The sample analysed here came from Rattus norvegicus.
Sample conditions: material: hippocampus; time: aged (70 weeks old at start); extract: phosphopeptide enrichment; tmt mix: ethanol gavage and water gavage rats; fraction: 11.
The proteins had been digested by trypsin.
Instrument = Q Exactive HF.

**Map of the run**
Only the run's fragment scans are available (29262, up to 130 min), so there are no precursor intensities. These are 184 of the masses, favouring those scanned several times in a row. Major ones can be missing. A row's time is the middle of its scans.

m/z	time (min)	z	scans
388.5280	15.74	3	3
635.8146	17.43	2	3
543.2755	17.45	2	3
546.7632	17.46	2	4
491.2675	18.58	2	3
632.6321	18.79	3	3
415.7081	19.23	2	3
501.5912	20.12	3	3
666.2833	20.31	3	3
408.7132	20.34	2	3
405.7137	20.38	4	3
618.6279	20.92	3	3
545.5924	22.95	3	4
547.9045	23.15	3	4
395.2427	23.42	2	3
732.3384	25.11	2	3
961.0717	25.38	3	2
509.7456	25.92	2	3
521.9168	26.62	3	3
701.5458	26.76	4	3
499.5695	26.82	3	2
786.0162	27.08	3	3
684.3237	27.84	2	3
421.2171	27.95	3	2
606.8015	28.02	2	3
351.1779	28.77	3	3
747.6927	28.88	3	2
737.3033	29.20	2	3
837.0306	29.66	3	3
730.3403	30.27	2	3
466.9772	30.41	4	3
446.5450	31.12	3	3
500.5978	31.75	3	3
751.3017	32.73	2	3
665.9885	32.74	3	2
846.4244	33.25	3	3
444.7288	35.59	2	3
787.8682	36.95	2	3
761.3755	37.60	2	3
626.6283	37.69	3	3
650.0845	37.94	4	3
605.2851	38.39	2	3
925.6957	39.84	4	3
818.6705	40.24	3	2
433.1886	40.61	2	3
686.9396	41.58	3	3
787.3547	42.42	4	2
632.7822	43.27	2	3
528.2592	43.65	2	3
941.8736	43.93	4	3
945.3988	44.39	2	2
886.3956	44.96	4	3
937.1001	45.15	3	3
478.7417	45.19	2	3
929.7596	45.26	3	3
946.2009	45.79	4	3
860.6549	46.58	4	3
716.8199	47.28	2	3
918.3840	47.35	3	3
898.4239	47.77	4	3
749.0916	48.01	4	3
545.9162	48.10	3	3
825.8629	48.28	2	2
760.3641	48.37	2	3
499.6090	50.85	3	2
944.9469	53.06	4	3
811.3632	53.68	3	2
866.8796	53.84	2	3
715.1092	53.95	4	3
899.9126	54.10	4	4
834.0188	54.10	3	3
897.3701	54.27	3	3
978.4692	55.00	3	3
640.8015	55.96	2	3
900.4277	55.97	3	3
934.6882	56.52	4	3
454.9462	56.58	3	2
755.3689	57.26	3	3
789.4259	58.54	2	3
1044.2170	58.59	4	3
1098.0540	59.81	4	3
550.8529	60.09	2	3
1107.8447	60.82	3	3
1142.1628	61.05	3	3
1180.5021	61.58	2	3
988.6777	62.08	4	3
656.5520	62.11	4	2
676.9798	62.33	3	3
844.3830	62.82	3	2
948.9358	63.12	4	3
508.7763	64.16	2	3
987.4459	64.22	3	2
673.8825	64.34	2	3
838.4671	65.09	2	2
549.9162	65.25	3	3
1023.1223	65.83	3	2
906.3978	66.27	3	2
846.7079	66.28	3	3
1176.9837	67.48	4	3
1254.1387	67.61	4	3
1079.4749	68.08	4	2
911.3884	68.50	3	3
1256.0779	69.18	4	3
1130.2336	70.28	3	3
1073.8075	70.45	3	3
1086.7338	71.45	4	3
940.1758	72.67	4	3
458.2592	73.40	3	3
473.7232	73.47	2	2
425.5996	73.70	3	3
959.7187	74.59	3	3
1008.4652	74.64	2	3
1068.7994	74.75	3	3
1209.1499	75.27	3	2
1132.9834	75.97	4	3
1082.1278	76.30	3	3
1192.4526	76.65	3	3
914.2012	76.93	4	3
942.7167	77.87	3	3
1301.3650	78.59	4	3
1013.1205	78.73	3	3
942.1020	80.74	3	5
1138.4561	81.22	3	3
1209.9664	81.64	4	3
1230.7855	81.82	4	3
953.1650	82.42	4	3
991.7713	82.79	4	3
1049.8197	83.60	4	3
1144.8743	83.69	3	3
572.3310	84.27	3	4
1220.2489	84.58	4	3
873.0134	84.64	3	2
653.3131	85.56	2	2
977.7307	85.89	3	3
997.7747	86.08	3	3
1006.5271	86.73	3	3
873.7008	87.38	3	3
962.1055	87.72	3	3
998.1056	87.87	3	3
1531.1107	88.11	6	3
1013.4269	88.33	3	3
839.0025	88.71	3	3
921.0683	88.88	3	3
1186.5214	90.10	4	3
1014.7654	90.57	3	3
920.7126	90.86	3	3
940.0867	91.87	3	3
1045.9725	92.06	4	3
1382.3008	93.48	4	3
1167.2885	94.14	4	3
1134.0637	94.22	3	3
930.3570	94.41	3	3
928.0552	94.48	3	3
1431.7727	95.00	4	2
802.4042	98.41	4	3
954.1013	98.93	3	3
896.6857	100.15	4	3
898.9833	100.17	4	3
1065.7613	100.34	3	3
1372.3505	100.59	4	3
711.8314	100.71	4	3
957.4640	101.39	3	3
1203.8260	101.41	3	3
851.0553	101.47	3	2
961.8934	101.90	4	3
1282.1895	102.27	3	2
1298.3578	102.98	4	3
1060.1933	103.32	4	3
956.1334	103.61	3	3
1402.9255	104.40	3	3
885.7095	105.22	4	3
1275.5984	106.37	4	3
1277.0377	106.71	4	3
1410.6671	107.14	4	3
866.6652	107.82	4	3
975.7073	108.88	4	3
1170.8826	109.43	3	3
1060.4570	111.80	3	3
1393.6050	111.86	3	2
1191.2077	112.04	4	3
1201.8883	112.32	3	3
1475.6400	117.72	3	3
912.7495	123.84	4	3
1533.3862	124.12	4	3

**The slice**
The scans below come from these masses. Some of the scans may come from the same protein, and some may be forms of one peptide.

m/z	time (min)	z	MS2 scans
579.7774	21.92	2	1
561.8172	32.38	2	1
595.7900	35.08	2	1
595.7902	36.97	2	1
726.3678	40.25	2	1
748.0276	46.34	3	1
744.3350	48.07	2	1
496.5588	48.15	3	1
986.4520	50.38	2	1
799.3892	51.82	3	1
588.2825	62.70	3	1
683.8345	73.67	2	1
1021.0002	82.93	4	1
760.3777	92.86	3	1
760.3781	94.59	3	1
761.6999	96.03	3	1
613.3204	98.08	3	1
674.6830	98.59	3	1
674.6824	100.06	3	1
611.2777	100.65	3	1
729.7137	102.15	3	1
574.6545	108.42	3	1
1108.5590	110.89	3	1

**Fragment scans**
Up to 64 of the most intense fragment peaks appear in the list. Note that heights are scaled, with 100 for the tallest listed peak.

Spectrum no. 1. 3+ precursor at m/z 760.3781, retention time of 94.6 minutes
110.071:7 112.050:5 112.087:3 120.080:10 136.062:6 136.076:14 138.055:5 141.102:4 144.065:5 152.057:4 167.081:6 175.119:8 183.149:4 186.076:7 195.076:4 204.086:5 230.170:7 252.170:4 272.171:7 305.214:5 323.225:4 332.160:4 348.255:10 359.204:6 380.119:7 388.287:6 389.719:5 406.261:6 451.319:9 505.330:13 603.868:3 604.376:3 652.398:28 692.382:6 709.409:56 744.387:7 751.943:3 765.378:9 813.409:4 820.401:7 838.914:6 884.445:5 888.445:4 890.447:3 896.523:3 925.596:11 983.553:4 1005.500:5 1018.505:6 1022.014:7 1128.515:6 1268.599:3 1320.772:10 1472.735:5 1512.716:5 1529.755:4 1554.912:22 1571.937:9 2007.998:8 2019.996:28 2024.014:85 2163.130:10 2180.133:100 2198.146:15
Top candidate: [+304.2071]-TVFPFSYQES[+79.9663]PPRSPR (almost certain, 99%)
Protein: Protein kinase AMP-activated non-catalytic subunit gamma 2 (Prkag2, A0A140UHX4)
Explained peaks:
- y1, 175.119
- y2, 272.171
- y3, 359.204
- y6, 709.409
- b1, 406.261
- b2, 505.330
- b3, 652.398
- b5, 896.523
- b6, 983.553
- y6-NH3, 692.382
- y7-H3PO4++, 389.719
- y13-H3PO4, 1529.755
- y13-H3PO4++, 765.378
- y14-H3PO4++, 838.914
- y15-H3PO4++, 888.445
- b10-H3PO4, 1472.735
- internal-PFS, 332.160
- imm. R-NH3, 112.087
- imm. F, 120.080
- imm. Y, 136.076
- cleaved tag, 305.214

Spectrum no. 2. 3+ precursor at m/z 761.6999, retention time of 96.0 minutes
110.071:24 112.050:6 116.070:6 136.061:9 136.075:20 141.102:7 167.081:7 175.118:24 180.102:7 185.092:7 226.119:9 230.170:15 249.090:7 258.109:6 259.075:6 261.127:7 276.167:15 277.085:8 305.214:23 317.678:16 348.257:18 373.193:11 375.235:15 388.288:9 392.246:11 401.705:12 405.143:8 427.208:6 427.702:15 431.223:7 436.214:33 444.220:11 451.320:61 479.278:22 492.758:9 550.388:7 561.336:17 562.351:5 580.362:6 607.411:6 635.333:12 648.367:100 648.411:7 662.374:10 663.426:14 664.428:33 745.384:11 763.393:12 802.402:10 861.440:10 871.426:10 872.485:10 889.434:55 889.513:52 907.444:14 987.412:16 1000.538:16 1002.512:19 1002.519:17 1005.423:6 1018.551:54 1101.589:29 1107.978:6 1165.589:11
Top candidate: [+304.2071]-SSS[+79.9663]SQGSLM[+15.9949]EQISSVVTR (about even, 55%) or [+304.2071]-SSSS[+79.9663]QGSLM[+15.9949]EQISSVVTR (less likely, 35%)
The peaks do not settle the modification site.
Protein: Metabotropic glutamate receptor 5 (Grm5, P31424)
Explained peaks, taking the likeliest candidate:
- y1, 175.118
- y2, 276.167
- y3, 375.235
- y5, 561.336
- y6, 648.367
- y8, 889.513
- y9, 1018.551
- y10, 1165.589
- b1, 392.246
- b2, 479.278
- b7, 1005.423
- y8-NH3, 872.485
- y9-H2O, 1000.538
- y10-CH4SO, 1101.589
- b4-H3PO4, 635.333
- b5-H3PO4, 763.393
- b7-H3PO4, 907.444
- b7-H2O, 987.412
- internal-M[+15.9949]EQ, 405.143
- cleaved tag, 305.214

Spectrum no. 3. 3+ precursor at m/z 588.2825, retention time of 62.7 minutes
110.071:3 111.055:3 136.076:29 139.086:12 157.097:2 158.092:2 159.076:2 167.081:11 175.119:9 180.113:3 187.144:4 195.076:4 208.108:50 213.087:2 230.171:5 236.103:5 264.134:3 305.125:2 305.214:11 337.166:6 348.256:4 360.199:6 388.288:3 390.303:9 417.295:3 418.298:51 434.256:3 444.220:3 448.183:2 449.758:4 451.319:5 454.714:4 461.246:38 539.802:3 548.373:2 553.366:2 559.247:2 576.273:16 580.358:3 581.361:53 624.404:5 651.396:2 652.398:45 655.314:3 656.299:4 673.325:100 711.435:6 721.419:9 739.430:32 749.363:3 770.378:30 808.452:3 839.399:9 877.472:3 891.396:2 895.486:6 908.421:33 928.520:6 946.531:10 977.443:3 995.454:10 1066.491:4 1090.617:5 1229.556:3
Top candidate: [+304.2071]-IYASSS[+79.9663]PPDTGQR (highly likely, 95%)
Protein: Protein kinase AMP-activated non-catalytic subunit gamma 2 (Prkag2, A0A140UHX4)
Explained peaks:
- y1, 175.119
- y3, 360.199
- y4, 461.246
- y5, 576.273
- y6, 673.325
- y6++, 337.166
- y7, 770.378
- b1, 418.298
- b2, 581.361
- b3, 652.398
- b4, 739.430
- y1-NH3, 158.092
- y4-NH3, 444.220
- y5-NH3, 559.247
- y6-H2O, 655.314
- y6-NH3, 656.299
- y8-H3PO4, 839.399
- b4-H2O, 721.419
- b5-H2O, 808.452
- b6-H3PO4, 895.486
- a1, 390.303
- a2, 553.366
- a3, 624.404
- a4, 711.435
- internal-AS, 159.076
- internal-PD, 213.087
- imm. Y, 136.076
- cleaved tag, 305.214

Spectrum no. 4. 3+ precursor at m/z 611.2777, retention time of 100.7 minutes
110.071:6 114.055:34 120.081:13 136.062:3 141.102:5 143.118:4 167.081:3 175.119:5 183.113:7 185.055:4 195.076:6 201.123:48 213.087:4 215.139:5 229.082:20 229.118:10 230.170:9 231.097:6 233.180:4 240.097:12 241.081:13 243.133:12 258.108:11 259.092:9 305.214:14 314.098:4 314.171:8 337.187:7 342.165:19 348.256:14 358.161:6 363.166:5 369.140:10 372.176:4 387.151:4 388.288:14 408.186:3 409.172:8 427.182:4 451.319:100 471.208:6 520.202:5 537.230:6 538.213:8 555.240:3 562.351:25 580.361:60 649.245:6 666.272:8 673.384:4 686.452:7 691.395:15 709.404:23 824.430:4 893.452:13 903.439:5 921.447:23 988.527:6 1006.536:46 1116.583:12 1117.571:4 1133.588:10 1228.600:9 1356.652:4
Top candidate: [+42.0106]-ADLEEQLS[+79.9663]DEEK[+304.2071] (almost certain, 99%)
Protein: F-actin-capping protein subunit alpha-2 (Capza2, Q3T1K5)
Explained peaks:
- y1, 451.319
- y2, 580.361
- y3, 709.404
- y4, 824.430
- b1, 114.055
- b2, 229.082
- b3, 342.165
- b4, 471.208
- y2-H2O, 562.351
- y3-H2O, 691.395
- y5-H3PO4, 893.452
- y6-H3PO4, 1006.536
- a3, 314.171
- internal-DL-CO, 201.123
- internal-LE-CO, 215.139
- internal-DL, 229.118
- internal-EE-CO, 231.097
- internal-EQ-H2O, 240.097
- internal-EE-H2O, 241.081
- internal-LE, 243.133
- internal-EQ, 258.108
- internal-EE, 259.092
- internal-DLE, 358.161
- internal-EEQ-H2O, 369.140
- internal-LEE, 372.176
- internal-EEQ, 387.151
- cleaved tag, 305.214

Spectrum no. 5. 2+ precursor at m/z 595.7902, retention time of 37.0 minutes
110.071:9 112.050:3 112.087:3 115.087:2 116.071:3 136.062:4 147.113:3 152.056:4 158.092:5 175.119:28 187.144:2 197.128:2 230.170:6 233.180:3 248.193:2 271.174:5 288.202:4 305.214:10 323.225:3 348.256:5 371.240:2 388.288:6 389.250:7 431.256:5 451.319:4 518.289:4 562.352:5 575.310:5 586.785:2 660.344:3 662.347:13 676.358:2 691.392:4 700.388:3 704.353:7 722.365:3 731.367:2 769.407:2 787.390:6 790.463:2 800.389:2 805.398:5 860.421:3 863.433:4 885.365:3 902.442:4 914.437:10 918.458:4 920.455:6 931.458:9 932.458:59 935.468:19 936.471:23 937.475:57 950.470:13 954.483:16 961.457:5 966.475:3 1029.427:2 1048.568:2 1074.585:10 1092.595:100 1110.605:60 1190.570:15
Top candidate: [+304.2071]-GS[+79.9663]SGETLR (almost certain, 99%)
Protein: Metabotropic glutamate receptor 5 (Grm5, P31424)
Explained peaks:
- y1, 175.119
- y2, 288.202
- y3, 389.250
- y4, 518.289
- y5, 575.310
- y6, 662.347
- y1-NH3, 158.092
- y2-NH3, 271.174
- y3-H2O, 371.240
- y7-H3PO4, 731.367
- b2-H3PO4, 431.256
- b5-H3PO4, 704.353
- b6-H3PO4, 805.398
- b6-H2O, 885.365
- precursor-H2O++, 586.785
- precursor, 1190.570
- imm. R-NH3, 112.087
- cleaved tag, 305.214

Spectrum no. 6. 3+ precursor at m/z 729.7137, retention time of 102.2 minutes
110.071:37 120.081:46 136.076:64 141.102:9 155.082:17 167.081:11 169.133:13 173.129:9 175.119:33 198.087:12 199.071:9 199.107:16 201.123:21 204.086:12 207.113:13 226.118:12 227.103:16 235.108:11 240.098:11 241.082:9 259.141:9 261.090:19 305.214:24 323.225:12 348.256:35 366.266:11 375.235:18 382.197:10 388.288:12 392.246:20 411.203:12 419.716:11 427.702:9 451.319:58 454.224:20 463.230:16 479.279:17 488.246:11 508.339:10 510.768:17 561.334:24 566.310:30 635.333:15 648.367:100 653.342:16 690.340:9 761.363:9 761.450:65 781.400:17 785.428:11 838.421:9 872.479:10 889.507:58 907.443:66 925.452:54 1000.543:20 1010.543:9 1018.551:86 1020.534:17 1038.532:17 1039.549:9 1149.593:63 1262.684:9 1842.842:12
Top candidate: [+304.2071]-SSSSQGSLMEQISSVVTR (almost certain, 99%)
Protein: Metabotropic glutamate receptor 5 (Grm5, P31424)
Explained peaks:
- y1, 175.119
- y3, 375.235
- y5, 561.334
- y6, 648.367
- y7, 761.450
- y8, 889.507
- y9, 1018.551
- y10, 1149.593
- y11, 1262.684
- b1, 392.246
- b2, 479.279
- b3, 566.310
- b4, 653.342
- b5, 781.400
- b6, 838.421
- b7, 925.452
- b8, 1038.532
- y2-NH3, 259.141
- y8-NH3, 872.479
- y9-H2O, 1000.543
- b4-H2O, 635.333
- b7-H2O, 907.443
- b8-H2O, 1020.534
- a8, 1010.543
- internal-SL-CO, 173.129
- internal-SL, 201.123
- internal-ME, 261.090
- cleaved tag, 305.214

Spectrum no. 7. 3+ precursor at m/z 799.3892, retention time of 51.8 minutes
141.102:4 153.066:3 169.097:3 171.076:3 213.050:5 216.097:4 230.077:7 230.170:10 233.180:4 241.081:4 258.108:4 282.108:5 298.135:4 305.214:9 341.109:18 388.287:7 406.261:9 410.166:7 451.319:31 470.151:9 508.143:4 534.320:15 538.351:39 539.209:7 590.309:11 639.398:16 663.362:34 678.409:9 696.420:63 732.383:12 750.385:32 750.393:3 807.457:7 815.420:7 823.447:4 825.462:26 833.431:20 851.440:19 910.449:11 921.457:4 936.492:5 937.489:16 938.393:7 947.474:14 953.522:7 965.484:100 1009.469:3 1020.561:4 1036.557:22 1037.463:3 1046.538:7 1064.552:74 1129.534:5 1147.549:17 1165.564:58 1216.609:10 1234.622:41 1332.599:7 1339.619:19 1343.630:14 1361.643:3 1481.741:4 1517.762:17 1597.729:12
Top candidate: [+304.2071]-TQESTNVPS[+79.9663]DQEGTSK[+304.2071] (almost certain, 99%)
Protein: Pericentriolar material 1 (Pcm1, A0A8I5ZUW5)
Explained peaks:
- y1, 451.319
- y2, 538.351
- y3, 639.398
- y4, 696.420
- y5, 825.462
- y6, 953.522
- y9, 1332.599
- b1, 406.261
- b2, 534.320
- b3, 663.362
- b4, 750.393
- b5, 851.440
- b6, 965.484
- b7, 1064.552
- y4-H2O, 678.409
- y5-H2O, 807.457
- y6-NH3, 936.492
- y9-H3PO4, 1234.622
- b4-H2O, 732.383
- b5-H2O, 833.431
- b6-H2O, 947.474
- b7-H2O, 1046.538
- a5, 823.447
- a6, 937.489
- a7, 1036.557
- internal-TN, 216.097
- internal-QE, 258.108
- internal-PS[+79.9663]DQ, 508.143
- cleaved tag, 305.214

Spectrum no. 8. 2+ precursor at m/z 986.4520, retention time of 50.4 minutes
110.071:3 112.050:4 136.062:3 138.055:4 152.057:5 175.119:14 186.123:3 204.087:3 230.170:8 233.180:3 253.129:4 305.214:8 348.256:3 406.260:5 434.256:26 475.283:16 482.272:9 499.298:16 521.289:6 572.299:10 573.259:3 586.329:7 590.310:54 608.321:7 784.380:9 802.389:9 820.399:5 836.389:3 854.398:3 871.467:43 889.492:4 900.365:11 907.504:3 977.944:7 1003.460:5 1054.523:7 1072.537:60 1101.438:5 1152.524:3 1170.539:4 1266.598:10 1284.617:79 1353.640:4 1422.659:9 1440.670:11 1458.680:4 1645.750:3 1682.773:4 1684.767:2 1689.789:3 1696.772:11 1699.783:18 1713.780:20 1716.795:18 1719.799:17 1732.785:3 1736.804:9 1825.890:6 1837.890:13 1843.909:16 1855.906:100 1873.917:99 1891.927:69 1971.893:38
Top candidate: [+304.2071]-ESSPN[+0.9840]S[+79.9663]NPSTSPGGIR (highly likely, 90%)
Protein: Protein kinase AMP-activated non-catalytic subunit gamma 2 (Prkag2, A0A140UHX4)
Explained peaks:
- y1, 175.119
- y5, 499.298
- y6, 586.329
- y9, 871.467
- b1, 434.256
- b2, 521.289
- b3, 608.321
- b5, 820.399
- b7, 1101.438
- y5-NH3, 482.272
- y11-H3PO4, 1054.523
- y13-H3PO4, 1266.598
- y14-H3PO4, 1353.640
- y15-H3PO4, 1440.670
- b3-H2O, 590.310
- b5-H2O, 802.389
- b7-H3PO4, 1003.460
- a1, 406.260
- precursor-NH3++, 977.944
- precursor, 1971.893
- cleaved tag, 305.214

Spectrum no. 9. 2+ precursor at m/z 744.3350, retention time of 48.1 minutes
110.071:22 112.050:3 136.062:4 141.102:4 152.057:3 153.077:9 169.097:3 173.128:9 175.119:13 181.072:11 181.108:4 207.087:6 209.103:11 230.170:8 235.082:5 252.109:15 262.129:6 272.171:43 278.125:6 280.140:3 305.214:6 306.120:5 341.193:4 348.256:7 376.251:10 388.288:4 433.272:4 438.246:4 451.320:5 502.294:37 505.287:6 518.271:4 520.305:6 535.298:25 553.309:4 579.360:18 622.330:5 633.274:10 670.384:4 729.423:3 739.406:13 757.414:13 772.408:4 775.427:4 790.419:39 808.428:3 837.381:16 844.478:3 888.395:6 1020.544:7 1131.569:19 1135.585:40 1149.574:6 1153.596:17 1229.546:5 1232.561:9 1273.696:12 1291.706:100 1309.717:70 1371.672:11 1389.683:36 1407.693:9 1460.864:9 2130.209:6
Top candidate: [+304.2071]-AGS[+79.9663]PASPPS[+79.9663]PR (almost certain, 99%)
Protein: U7 snRNA-associated Sm-like protein LSm11 (Lsm11, A6HDQ3)
Explained peaks:
- y1, 175.119
- y2, 272.171
- y5, 633.274
- y8, 888.395
- b1, 376.251
- b2, 433.272
- y3-H3PO4, 341.193
- y4-H3PO4, 438.246
- y5-H3PO4, 535.298
- y6-H3PO4, 622.330
- y8-H3PO4, 790.419
- b3-H3PO4, 502.294
- b5-H3PO4, 670.384
- b6-H3PO4, 757.414
- b6-H2O, 837.381
- a1, 348.256
- cleaved tag, 305.214

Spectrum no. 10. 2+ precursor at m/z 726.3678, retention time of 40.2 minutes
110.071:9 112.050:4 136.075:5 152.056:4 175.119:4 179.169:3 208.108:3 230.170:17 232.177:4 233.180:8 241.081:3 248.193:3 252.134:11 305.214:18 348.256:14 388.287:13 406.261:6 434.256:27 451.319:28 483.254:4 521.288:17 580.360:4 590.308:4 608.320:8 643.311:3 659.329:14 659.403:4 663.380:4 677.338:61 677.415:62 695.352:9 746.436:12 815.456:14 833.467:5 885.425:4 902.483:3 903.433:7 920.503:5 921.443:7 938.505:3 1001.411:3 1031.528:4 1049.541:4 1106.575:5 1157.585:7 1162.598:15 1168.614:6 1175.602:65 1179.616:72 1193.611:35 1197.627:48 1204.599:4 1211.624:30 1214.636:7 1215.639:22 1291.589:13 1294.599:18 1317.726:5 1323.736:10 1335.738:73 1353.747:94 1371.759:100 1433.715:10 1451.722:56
Top candidate: [+304.2071]-ESSS[+79.9663]PEK[+304.2071] (almost certain, 99%)
Protein: [F-actin]-monooxygenase MICAL1 (Mical1, D3ZBP4)
Explained peaks:
- y1, 451.319
- y2, 580.360
- y3, 677.415
- b1, 434.256
- b2, 521.288
- b3, 608.320
- b6, 1001.411
- y3-H2O, 659.403
- y4-H3PO4, 746.436
- y5-H3PO4, 833.467
- y6-H3PO4, 920.503
- b3-H2O, 590.308
- b4-H3PO4, 677.338
- b6-H3PO4, 903.433
- a1, 406.261
- precursor, 1451.722
- cleaved tag, 305.214

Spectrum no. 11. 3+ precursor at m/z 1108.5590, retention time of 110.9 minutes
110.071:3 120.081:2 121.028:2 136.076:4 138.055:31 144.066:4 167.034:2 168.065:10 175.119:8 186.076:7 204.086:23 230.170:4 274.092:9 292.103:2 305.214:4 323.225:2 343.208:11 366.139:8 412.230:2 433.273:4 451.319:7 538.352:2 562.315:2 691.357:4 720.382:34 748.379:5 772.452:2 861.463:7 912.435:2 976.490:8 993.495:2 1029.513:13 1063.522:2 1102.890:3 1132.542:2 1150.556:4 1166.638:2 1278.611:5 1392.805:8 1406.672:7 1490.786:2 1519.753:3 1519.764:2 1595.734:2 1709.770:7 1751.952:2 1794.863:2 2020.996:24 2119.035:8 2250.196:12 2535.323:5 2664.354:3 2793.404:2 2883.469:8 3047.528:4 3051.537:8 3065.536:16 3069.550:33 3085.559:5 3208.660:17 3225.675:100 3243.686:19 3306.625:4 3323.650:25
Top candidate: [+304.2071]-QEEGLDSSQQLQADILAATQNLRS[+79.9663]PAR (highly likely, 95%)
Protein: Transmembrane protein 119 (Tmem119, A6J222)
Explained peaks:
- y1, 175.119
- y3, 343.208
- y13, 1490.786
- b1, 433.273
- b2, 562.315
- b3, 691.357
- b4, 748.379
- b5, 861.463
- b6, 976.490
- b7, 1063.522
- b8, 1150.556
- b9, 1278.611
- b10, 1406.672
- b11, 1519.753
- y4-H3PO4, 412.230
- y11-H3PO4, 1166.638
- y13-H3PO4, 1392.805
- y21-H3PO4, 2250.196
- y24-H3PO4, 2535.323
- y25-H3PO4, 2664.354
- y26-H3PO4, 2793.404
- b8-H2O, 1132.542
- b24-H3PO4, 2883.469
- a4, 720.382
- precursor-NH3+++, 1102.890
- precursor, 3323.650
- cleaved tag, 305.214

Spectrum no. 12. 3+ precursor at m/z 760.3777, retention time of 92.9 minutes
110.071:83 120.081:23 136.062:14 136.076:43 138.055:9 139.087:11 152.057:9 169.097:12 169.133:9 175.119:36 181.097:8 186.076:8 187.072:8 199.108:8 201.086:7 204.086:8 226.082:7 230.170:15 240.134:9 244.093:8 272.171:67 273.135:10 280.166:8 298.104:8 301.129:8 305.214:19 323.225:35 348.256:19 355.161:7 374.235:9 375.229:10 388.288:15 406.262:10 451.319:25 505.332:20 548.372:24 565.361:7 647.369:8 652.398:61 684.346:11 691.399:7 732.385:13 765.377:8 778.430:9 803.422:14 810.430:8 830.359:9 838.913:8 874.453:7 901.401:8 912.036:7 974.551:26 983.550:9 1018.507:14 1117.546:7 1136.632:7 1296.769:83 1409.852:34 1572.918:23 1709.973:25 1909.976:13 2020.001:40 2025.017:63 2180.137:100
Same precursor as scan 1, but 2 min earlier. A modification may sit on another residue here, which would move the fragments between the two sites. The peaks in common include scan 1's b1, b2, b3, b6, y1 and y2.
Top candidate: [+304.2071]-TVFPFSYQESPPRS[+79.9663]PR (highly likely, 95%) or [+304.2071]-TVFPFSYQES[+79.9663]PPRSPR (less likely, 5%)
The peaks do not settle the modification site.
Protein: Protein kinase AMP-activated non-catalytic subunit gamma 2 (Prkag2, A0A140UHX4)
Explained peaks, taking the likeliest candidate:
- y1, 175.119
- y2, 272.171
- b1, 406.262
- b2, 505.332
- b3, 652.398
- b6, 983.550
- y6-H3PO4, 691.399
- y7-H3PO4, 778.430
- y13-H3PO4++, 765.377
- y14-H3PO4++, 838.913
- b14-H3PO4, 1909.976
- imm. F, 120.081
- imm. Y, 136.076
- cleaved tag, 305.214

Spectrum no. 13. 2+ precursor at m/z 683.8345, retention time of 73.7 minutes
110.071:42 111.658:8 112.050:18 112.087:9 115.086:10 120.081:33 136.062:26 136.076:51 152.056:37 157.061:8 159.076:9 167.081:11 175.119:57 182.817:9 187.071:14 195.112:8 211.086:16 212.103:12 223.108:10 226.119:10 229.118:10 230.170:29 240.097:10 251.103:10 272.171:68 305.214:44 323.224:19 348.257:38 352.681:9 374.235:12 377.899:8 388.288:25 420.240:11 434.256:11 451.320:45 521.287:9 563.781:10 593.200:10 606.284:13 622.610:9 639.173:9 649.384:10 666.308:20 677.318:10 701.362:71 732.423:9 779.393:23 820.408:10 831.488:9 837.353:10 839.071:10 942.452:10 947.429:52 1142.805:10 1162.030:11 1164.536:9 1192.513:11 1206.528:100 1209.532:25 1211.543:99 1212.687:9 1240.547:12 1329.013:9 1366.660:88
Top candidate: [+304.2071]-DMDLYSYR (highly likely, 95%)
Protein: Methylmalonate-semialdehyde/malonate-semialdehyde dehydrogenase [acylating], mitochondrial (Aldh6a1, Q02253)
Explained peaks:
- y1, 175.119
- y5, 701.362
- y7, 947.429
- b1, 420.240
- b3, 666.308
- b4, 779.393
- b5, 942.452
- precursor, 1366.660
- imm. R-NH3, 112.087
- imm. Y, 136.076
- cleaved tag, 305.214

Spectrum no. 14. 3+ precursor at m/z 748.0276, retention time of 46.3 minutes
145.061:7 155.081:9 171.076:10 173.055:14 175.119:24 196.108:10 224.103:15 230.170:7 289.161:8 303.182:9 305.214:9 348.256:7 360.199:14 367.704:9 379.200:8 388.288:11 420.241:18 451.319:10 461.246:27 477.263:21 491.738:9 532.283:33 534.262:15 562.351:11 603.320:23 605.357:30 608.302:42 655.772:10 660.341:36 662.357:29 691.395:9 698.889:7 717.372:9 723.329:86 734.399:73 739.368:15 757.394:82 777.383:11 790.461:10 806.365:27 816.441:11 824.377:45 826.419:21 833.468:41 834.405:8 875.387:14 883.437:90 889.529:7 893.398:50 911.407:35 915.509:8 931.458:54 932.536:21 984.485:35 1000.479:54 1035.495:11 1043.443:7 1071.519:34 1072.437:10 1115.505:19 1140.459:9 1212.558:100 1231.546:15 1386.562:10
Top candidate: [+304.2071]-M[+15.9949]QSTYSYGMRGGAYPPR (about even, 60%) or [+304.2071]-MQSTYSYGM[+15.9949]RGGAYPPR (less likely, 5%) or none of these (less likely, 35%)
The peaks do not settle the modification site.
Protein: Double-stranded RNA-binding protein Staufen homolog 1 (Stau1, Q66HP4), if the peptide is right
Explained peaks, taking the likeliest candidate:
- y1, 175.119
- y4, 532.283
- y5, 603.320
- y6, 660.341
- y7, 717.372
- b5, 931.458
- b6-H2O, 1000.479
- cleaved tag, 305.214

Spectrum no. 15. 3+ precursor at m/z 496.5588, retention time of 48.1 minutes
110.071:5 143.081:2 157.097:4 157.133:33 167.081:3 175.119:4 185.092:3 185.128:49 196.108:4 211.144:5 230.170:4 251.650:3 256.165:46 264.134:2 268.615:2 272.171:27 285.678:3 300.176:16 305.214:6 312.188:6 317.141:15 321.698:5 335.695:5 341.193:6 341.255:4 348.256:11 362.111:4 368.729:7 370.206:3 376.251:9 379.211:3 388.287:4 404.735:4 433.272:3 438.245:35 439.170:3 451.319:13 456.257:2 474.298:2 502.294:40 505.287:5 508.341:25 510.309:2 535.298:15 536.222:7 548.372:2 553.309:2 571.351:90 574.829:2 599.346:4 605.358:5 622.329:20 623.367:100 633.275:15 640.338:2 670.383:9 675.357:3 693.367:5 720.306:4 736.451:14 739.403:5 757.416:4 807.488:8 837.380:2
Same neutral mass as scan 9, in a different charge state and at about the same time. The peaks in common include that scan's b1, b2, y1, y2 and y5.
Top candidate: [+304.2071]-AGS[+79.9663]PASPPS[+79.9663]PR (almost certain, 99%)
Protein: U7 snRNA-associated Sm-like protein LSm11 (Lsm11, A6HDQ3)
Explained peaks:
- y1, 175.119
- y2, 272.171
- y3, 439.170
- y4, 536.222
- y4++, 268.615
- y5, 633.275
- y5++, 317.141
- y6, 720.306
- b1, 376.251
- b2, 433.272
- y3-H3PO4, 341.193
- y4-H3PO4, 438.245
- y5-H3PO4, 535.298
- y6-H3PO4, 622.329
- y7-H3PO4, 693.367
- b3-H3PO4, 502.294
- b4-H3PO4, 599.346
- b5-H3PO4, 670.383
- b6-H3PO4, 757.416
- b6-H2O, 837.380
- a1, 348.256
- internal-PPS[+79.9663], 362.111
- cleaved tag, 305.214

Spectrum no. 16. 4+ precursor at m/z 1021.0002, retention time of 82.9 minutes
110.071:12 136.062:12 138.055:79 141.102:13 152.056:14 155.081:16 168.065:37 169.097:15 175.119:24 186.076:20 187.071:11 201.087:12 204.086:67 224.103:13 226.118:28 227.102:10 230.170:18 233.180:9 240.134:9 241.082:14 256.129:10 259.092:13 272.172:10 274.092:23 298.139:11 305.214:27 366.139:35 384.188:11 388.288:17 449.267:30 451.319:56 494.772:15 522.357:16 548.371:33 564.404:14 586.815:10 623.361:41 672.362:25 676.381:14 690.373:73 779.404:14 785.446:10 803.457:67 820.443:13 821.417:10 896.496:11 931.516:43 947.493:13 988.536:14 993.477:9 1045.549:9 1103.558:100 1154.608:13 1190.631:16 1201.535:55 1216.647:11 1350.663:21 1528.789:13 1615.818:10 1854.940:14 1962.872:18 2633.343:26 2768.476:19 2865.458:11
Top candidate: [+304.2071]-GSPGSIQGTTC[+57.0215]PGTQLGPQPAASPSQLPADQS[+79.9663]PHTLR (highly likely, 90%)
Protein: Rho GTPase-activating protein 44 (Arhgap44, F1LQX4)
Explained peaks:
- y1, 175.119
- y5, 623.361
- y10, 1201.535
- b2, 449.267
- b5, 690.373
- b6, 803.457
- b7, 931.516
- b8, 988.536
- b10, 1190.631
- b11, 1350.663
- y7-H3PO4, 820.443
- y10-H3PO4, 1103.558
- y11-H3PO4, 1216.647
- y14-H3PO4, 1528.789
- y15-H3PO4, 1615.818
- y18-H3PO4, 1854.940
- y26-H3PO4, 2633.343
- b5-H2O, 672.362
- b6-H2O, 785.446
- internal-PA-CO, 141.102
- internal-PG, 155.081
- internal-PA, 169.097
- internal-AD, 187.071
- internal-PQ, 226.118
- internal-PAA, 240.134
- internal-PGT, 256.129
- internal-PGTQ, 384.188
- imm. H, 110.071
- cleaved tag, 305.214

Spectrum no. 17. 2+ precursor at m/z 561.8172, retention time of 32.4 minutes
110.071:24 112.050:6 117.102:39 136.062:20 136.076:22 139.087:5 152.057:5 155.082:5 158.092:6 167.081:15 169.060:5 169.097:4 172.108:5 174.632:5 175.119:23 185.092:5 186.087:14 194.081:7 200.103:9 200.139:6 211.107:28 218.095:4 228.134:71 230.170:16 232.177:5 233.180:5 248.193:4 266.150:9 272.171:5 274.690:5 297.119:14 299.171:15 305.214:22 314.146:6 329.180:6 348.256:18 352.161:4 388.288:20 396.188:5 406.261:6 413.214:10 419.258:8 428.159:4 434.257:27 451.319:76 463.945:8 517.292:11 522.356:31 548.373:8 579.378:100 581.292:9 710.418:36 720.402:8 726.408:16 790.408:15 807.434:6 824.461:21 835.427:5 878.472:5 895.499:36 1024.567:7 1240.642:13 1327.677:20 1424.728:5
Top candidate: VQANMGAK[+304.2071] (almost certain, 99%)
Protein: Methylmalonate-semialdehyde/malonate-semialdehyde dehydrogenase [acylating], mitochondrial (Aldh6a1, Q02253)
Explained peaks:
- y1, 451.319
- y2, 522.356
- y3, 579.378
- y4, 710.418
- y5, 824.461
- y6, 895.499
- b2, 228.134
- b3, 299.171
- b4, 413.214
- y5-NH3, 807.434
- y6-NH3, 878.472
- b2-NH3, 211.107
- b4-NH3, 396.188
- a2, 200.139
- internal-AN-CO, 158.092
- internal-QA-CO, 172.108
- internal-AN, 186.087
- internal-QA, 200.103
- internal-QAN, 314.146
- cleaved tag, 305.214

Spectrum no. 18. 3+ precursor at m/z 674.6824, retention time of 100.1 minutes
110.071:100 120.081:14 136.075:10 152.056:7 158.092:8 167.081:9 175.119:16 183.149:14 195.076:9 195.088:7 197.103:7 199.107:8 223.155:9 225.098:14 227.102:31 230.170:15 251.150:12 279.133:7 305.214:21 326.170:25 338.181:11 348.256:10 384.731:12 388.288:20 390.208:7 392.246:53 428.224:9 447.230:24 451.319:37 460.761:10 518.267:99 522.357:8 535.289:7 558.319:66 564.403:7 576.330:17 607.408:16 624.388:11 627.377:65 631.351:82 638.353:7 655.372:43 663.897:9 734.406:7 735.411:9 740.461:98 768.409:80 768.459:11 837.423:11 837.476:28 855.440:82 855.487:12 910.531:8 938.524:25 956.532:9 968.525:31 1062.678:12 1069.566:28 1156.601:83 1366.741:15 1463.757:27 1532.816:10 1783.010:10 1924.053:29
Top candidate: [+304.2071]-SPS[+79.9663]PISTLSHLAGSAGR (almost certain, 98%)
Protein: Metabotropic glutamate receptor 5 (Grm5, P31424)
Explained peaks:
- y1, 175.119
- y4, 390.208
- y5, 447.230
- y6, 518.267
- y7, 631.351
- y8, 768.409
- y9, 855.440
- y9++, 428.224
- y10, 968.525
- y11, 1069.566
- y11++, 535.289
- y12, 1156.601
- y14, 1366.741
- b1, 392.246
- y1-NH3, 158.092
- y9-H2O, 837.423
- y16-H3PO4, 1532.816
- b3-H3PO4, 558.319
- b4-H3PO4, 655.372
- b5-H3PO4, 768.459
- b6-H3PO4, 855.487
- b7-H3PO4, 956.532
- internal-SH-CO, 197.103
- internal-HL-CO, 223.155
- internal-SH, 225.098
- internal-HL, 251.150
- internal-LSH, 338.181
- imm. H, 110.071
- cleaved tag, 305.214

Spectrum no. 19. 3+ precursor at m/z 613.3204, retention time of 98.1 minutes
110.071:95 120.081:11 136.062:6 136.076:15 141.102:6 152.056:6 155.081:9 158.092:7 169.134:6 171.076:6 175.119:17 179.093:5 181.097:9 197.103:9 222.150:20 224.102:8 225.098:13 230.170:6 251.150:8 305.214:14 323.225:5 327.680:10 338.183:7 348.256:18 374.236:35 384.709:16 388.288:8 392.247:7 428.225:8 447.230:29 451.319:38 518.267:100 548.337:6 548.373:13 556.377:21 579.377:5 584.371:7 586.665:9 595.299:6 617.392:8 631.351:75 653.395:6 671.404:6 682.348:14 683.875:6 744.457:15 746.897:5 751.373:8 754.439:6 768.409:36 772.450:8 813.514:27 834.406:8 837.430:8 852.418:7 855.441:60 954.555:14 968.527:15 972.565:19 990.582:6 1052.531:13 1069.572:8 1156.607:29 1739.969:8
Against scan 18, the neutral mass is about 184.09 Da lighter. Recurring here: scan 18's y6, y7, y8, y9, y9++, y10, y11 and y12.
Top candidate: [+304.2071]-S[+79.9663]PISTLSHLAGSAGR (almost certain, 99%)
Protein: Metabotropic glutamate receptor 5 (Grm5, P31424)
Explained peaks:
- y1, 175.119
- y5, 447.230
- y6, 518.267
- y7, 631.351
- y8, 768.409
- y8++, 384.709
- y9, 855.441
- y9++, 428.225
- y10, 968.527
- y11, 1069.572
- y12, 1156.607
- y14++, 683.875
- b3, 682.348
- y1-NH3, 158.092
- y9-H2O, 837.430
- b3-H3PO4, 584.371
- b4-H3PO4, 671.404
- b4-H2O, 751.373
- b5-H3PO4, 772.450
- b5-H2O, 852.418
- b7-H3PO4, 972.565
- b7-H2O, 1052.531
- b8-H2O++, 595.299
- internal-SH-CO, 197.103
- internal-SH, 225.098
- internal-HL, 251.150
- internal-LSH, 338.183
- imm. H, 110.071
- cleaved tag, 305.214

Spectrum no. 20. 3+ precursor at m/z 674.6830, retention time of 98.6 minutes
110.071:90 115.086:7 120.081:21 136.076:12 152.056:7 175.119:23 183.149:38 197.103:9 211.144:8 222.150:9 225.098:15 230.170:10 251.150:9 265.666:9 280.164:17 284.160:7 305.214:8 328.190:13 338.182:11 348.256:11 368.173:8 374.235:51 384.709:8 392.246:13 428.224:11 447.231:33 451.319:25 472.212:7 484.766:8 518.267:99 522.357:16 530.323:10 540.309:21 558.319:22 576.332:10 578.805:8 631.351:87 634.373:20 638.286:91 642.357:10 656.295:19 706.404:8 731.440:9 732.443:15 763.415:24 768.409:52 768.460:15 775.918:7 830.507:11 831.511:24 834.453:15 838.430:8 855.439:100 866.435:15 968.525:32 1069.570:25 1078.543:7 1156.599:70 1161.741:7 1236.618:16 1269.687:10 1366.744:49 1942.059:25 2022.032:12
Same precursor as scan 18. A modification may sit on another residue here, which would move the fragments between the two sites. The peaks in common include scan 18's y7, y8, y9, y9++, y10, y11, y12 and y14.
Top candidate: [+304.2071]-S[+79.9663]PSPISTLSHLAGSAGR (almost certain, 98%)
Protein: Metabotropic glutamate receptor 5 (Grm5, P31424)
Explained peaks:
- y1, 175.119
- y5, 447.231
- y6, 518.267
- y7, 631.351
- y8, 768.409
- y8++, 384.709
- y9, 855.439
- y9++, 428.224
- y10, 968.525
- y10++, 484.766
- y11, 1069.570
- y12, 1156.599
- y12++, 578.805
- y13, 1269.687
- y14, 1366.744
- y16++, 775.918
- b1, 472.212
- b3, 656.295
- b5, 866.435
- b3-H3PO4, 558.319
- b3-H2O, 638.286
- b5-H3PO4, 768.460
- b9-H2O, 1236.618
- precursor, 2022.032
- internal-PI-CO, 183.149
- internal-SH-CO, 197.103
- internal-PI, 211.144
- internal-SH, 225.098
- internal-HL, 251.150
- internal-LSH, 338.182
- imm. H, 110.071
- cleaved tag, 305.214

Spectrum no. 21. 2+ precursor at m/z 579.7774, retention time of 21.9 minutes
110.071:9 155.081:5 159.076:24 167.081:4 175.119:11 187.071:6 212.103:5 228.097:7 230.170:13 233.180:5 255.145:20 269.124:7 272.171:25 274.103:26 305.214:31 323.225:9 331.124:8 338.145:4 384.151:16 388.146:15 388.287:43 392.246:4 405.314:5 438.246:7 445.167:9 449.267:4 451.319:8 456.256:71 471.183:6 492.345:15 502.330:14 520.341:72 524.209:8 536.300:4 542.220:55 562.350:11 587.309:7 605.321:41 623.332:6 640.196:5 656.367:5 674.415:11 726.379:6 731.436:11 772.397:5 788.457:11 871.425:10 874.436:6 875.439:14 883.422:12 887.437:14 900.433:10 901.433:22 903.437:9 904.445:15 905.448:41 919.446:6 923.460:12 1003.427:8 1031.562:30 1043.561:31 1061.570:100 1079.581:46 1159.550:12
Top candidate: [+304.2071]-SGSS[+79.9663]PSPR (highly likely, 90%) or [+304.2071]-SGSSPS[+79.9663]PR (less likely, 5%)
The peaks do not settle the modification site.
Protein: Anion exchange protein 3 (Slc4a3, P23348)
Explained peaks, taking the likeliest candidate:
- y1, 175.119
- y2, 272.171
- y4, 456.256
- b1, 392.246
- b2, 449.267
- b3, 536.300
- y2-NH3, 255.145
- y4-H2O, 438.246
- b4-H3PO4, 605.321
- cleaved tag, 305.214

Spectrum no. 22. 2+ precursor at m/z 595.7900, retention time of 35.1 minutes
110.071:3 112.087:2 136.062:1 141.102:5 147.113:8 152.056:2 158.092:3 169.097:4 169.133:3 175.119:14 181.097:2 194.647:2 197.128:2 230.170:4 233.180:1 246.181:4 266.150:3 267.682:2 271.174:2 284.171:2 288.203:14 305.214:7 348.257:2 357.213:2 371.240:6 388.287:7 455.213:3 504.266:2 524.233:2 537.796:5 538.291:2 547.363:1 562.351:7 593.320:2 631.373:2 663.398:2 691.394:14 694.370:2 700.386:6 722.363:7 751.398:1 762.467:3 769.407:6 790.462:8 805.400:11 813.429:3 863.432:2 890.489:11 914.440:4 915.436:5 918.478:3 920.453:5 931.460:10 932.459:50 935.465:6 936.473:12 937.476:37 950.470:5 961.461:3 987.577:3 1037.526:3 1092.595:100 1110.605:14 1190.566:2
Top candidate: [+304.2071]-GSSGET[+79.9663]LR (highly likely, 90%)
Protein: Metabotropic glutamate receptor 5 (Grm5, P31424)
Explained peaks:
- y1, 175.119
- y2, 288.203
- b4, 593.320
- b5, 722.363
- y1-NH3, 158.092
- y2-NH3, 271.174
- y3-H3PO4, 371.240
- b6-H3PO4, 805.400
- b7-H3PO4, 918.478
- a5, 694.370
- precursor, 1190.566
- imm. R-NH3, 112.087
- cleaved tag, 305.214

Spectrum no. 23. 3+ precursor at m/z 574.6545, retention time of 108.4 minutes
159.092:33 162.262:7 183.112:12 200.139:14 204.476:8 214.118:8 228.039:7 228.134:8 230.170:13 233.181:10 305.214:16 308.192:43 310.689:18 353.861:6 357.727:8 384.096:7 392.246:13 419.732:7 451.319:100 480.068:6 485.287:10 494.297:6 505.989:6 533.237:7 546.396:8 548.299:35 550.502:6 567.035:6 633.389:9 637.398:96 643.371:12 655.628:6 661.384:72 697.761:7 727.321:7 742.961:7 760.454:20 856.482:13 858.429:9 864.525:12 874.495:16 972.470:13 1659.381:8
Top candidate: [+304.2071]-SSS[+79.9663]LVNLWK[+304.2071] (more likely than not, 70%) or [+304.2071]-SS[+79.9663]SLVNLWK[+304.2071] (less likely, 30%)
The peaks do not settle the modification site.
Protein: Metabotropic glutamate receptor 5 (Grm5, P31424)
Explained peaks, taking the likeliest candidate:
- y1, 451.319
- y2, 637.398
- y4, 864.525
- b1, 392.246
- b5, 858.429
- b6, 972.470
- y2-NH3++, 310.689
- b3-H3PO4, 548.299
- b4-H3PO4, 661.384
- b5-H3PO4, 760.454
- b6-H3PO4, 874.495
- internal-NL-CO, 200.139
- internal-VN, 214.118
- internal-NL, 228.134
- imm. W, 159.092
- cleaved tag, 305.214

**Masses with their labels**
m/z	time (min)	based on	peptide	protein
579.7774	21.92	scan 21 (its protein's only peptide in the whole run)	[+304.2071]-SGSS[+79.9663]PSPR (site uncertain)	Slc4a3 (rests on one peptide)
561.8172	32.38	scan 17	VQANMGAK[+304.2071]	Aldh6a1
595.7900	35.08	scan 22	[+304.2071]-GSSGET[+79.9663]LR	Grm5
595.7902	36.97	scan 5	[+304.2071]-GS[+79.9663]SGETLR	Grm5
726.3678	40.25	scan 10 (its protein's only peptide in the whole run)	[+304.2071]-ESSS[+79.9663]PEK[+304.2071]	Mical1 (rests on one peptide)
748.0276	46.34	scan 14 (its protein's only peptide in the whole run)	[+304.2071]-M[+15.9949]QSTYSYGMRGGAYPPR (uncertain)	Stau1, if the peptide is right (rests on one peptide)
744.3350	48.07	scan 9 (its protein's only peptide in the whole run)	[+304.2071]-AGS[+79.9663]PASPPS[+79.9663]PR	Lsm11 (rests on one peptide)
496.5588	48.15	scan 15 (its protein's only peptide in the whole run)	[+304.2071]-AGS[+79.9663]PASPPS[+79.9663]PR	Lsm11 (rests on one peptide)
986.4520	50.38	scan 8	[+304.2071]-ESSPN[+0.9840]S[+79.9663]NPSTSPGGIR	Prkag2
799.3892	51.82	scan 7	[+304.2071]-TQESTNVPS[+79.9663]DQEGTSK[+304.2071]	Pcm1
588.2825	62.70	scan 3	[+304.2071]-IYASSS[+79.9663]PPDTGQR	Prkag2
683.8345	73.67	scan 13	[+304.2071]-DMDLYSYR	Aldh6a1
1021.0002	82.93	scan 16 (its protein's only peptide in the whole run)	[+304.2071]-GSPGSIQGTTC[+57.0215]PGTQLGPQPAASPSQLPADQS[+79.9663]PHTLR	Arhgap44 (rests on one peptide)
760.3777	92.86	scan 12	[+304.2071]-TVFPFSYQESPPRS[+79.9663]PR (site uncertain)	Prkag2
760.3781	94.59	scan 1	[+304.2071]-TVFPFSYQES[+79.9663]PPRSPR	Prkag2
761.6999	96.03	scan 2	[+304.2071]-SSS[+79.9663]SQGSLM[+15.9949]EQISSVVTR (site uncertain)	Grm5
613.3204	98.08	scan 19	[+304.2071]-S[+79.9663]PISTLSHLAGSAGR	Grm5
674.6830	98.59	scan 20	[+304.2071]-S[+79.9663]PSPISTLSHLAGSAGR	Grm5
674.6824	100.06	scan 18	[+304.2071]-SPS[+79.9663]PISTLSHLAGSAGR	Grm5
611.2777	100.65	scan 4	[+42.0106]-ADLEEQLS[+79.9663]DEEK[+304.2071]	Capza2
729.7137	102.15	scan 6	[+304.2071]-SSSSQGSLMEQISSVVTR	Grm5
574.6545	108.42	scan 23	[+304.2071]-SSS[+79.9663]LVNLWK[+304.2071] (site uncertain)	Grm5
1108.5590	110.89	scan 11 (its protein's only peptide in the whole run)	[+304.2071]-QEEGLDSSQQLQADILAATQNLRS[+79.9663]PAR	Tmem119 (rests on one peptide)

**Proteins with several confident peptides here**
- Scans 1, 3, 8 and 12: 3 peptides of Protein kinase AMP-activated non-catalytic subunit gamma 2 (Prkag2, A0A140UHX4). These scans cover residues 104-119, 133-148 and 191-203 of its 567 residues.
- Scans 2, 5, 6, 18, 19, 20, 22 and 23: 5 peptides of Metabotropic glutamate receptor 5 (Grm5, P31424). These scans cover residues 858-866, 869-876, 1014-1030 and 1046-1063 of its 1203 residues.
- Scans 13 and 17: 2 peptides of Methylmalonate-semialdehyde/malonate-semialdehyde dehydrogenase [acylating], mitochondrial (Aldh6a1, Q02253). These scans cover residues 166-173 and 280-287 of its 535 residues.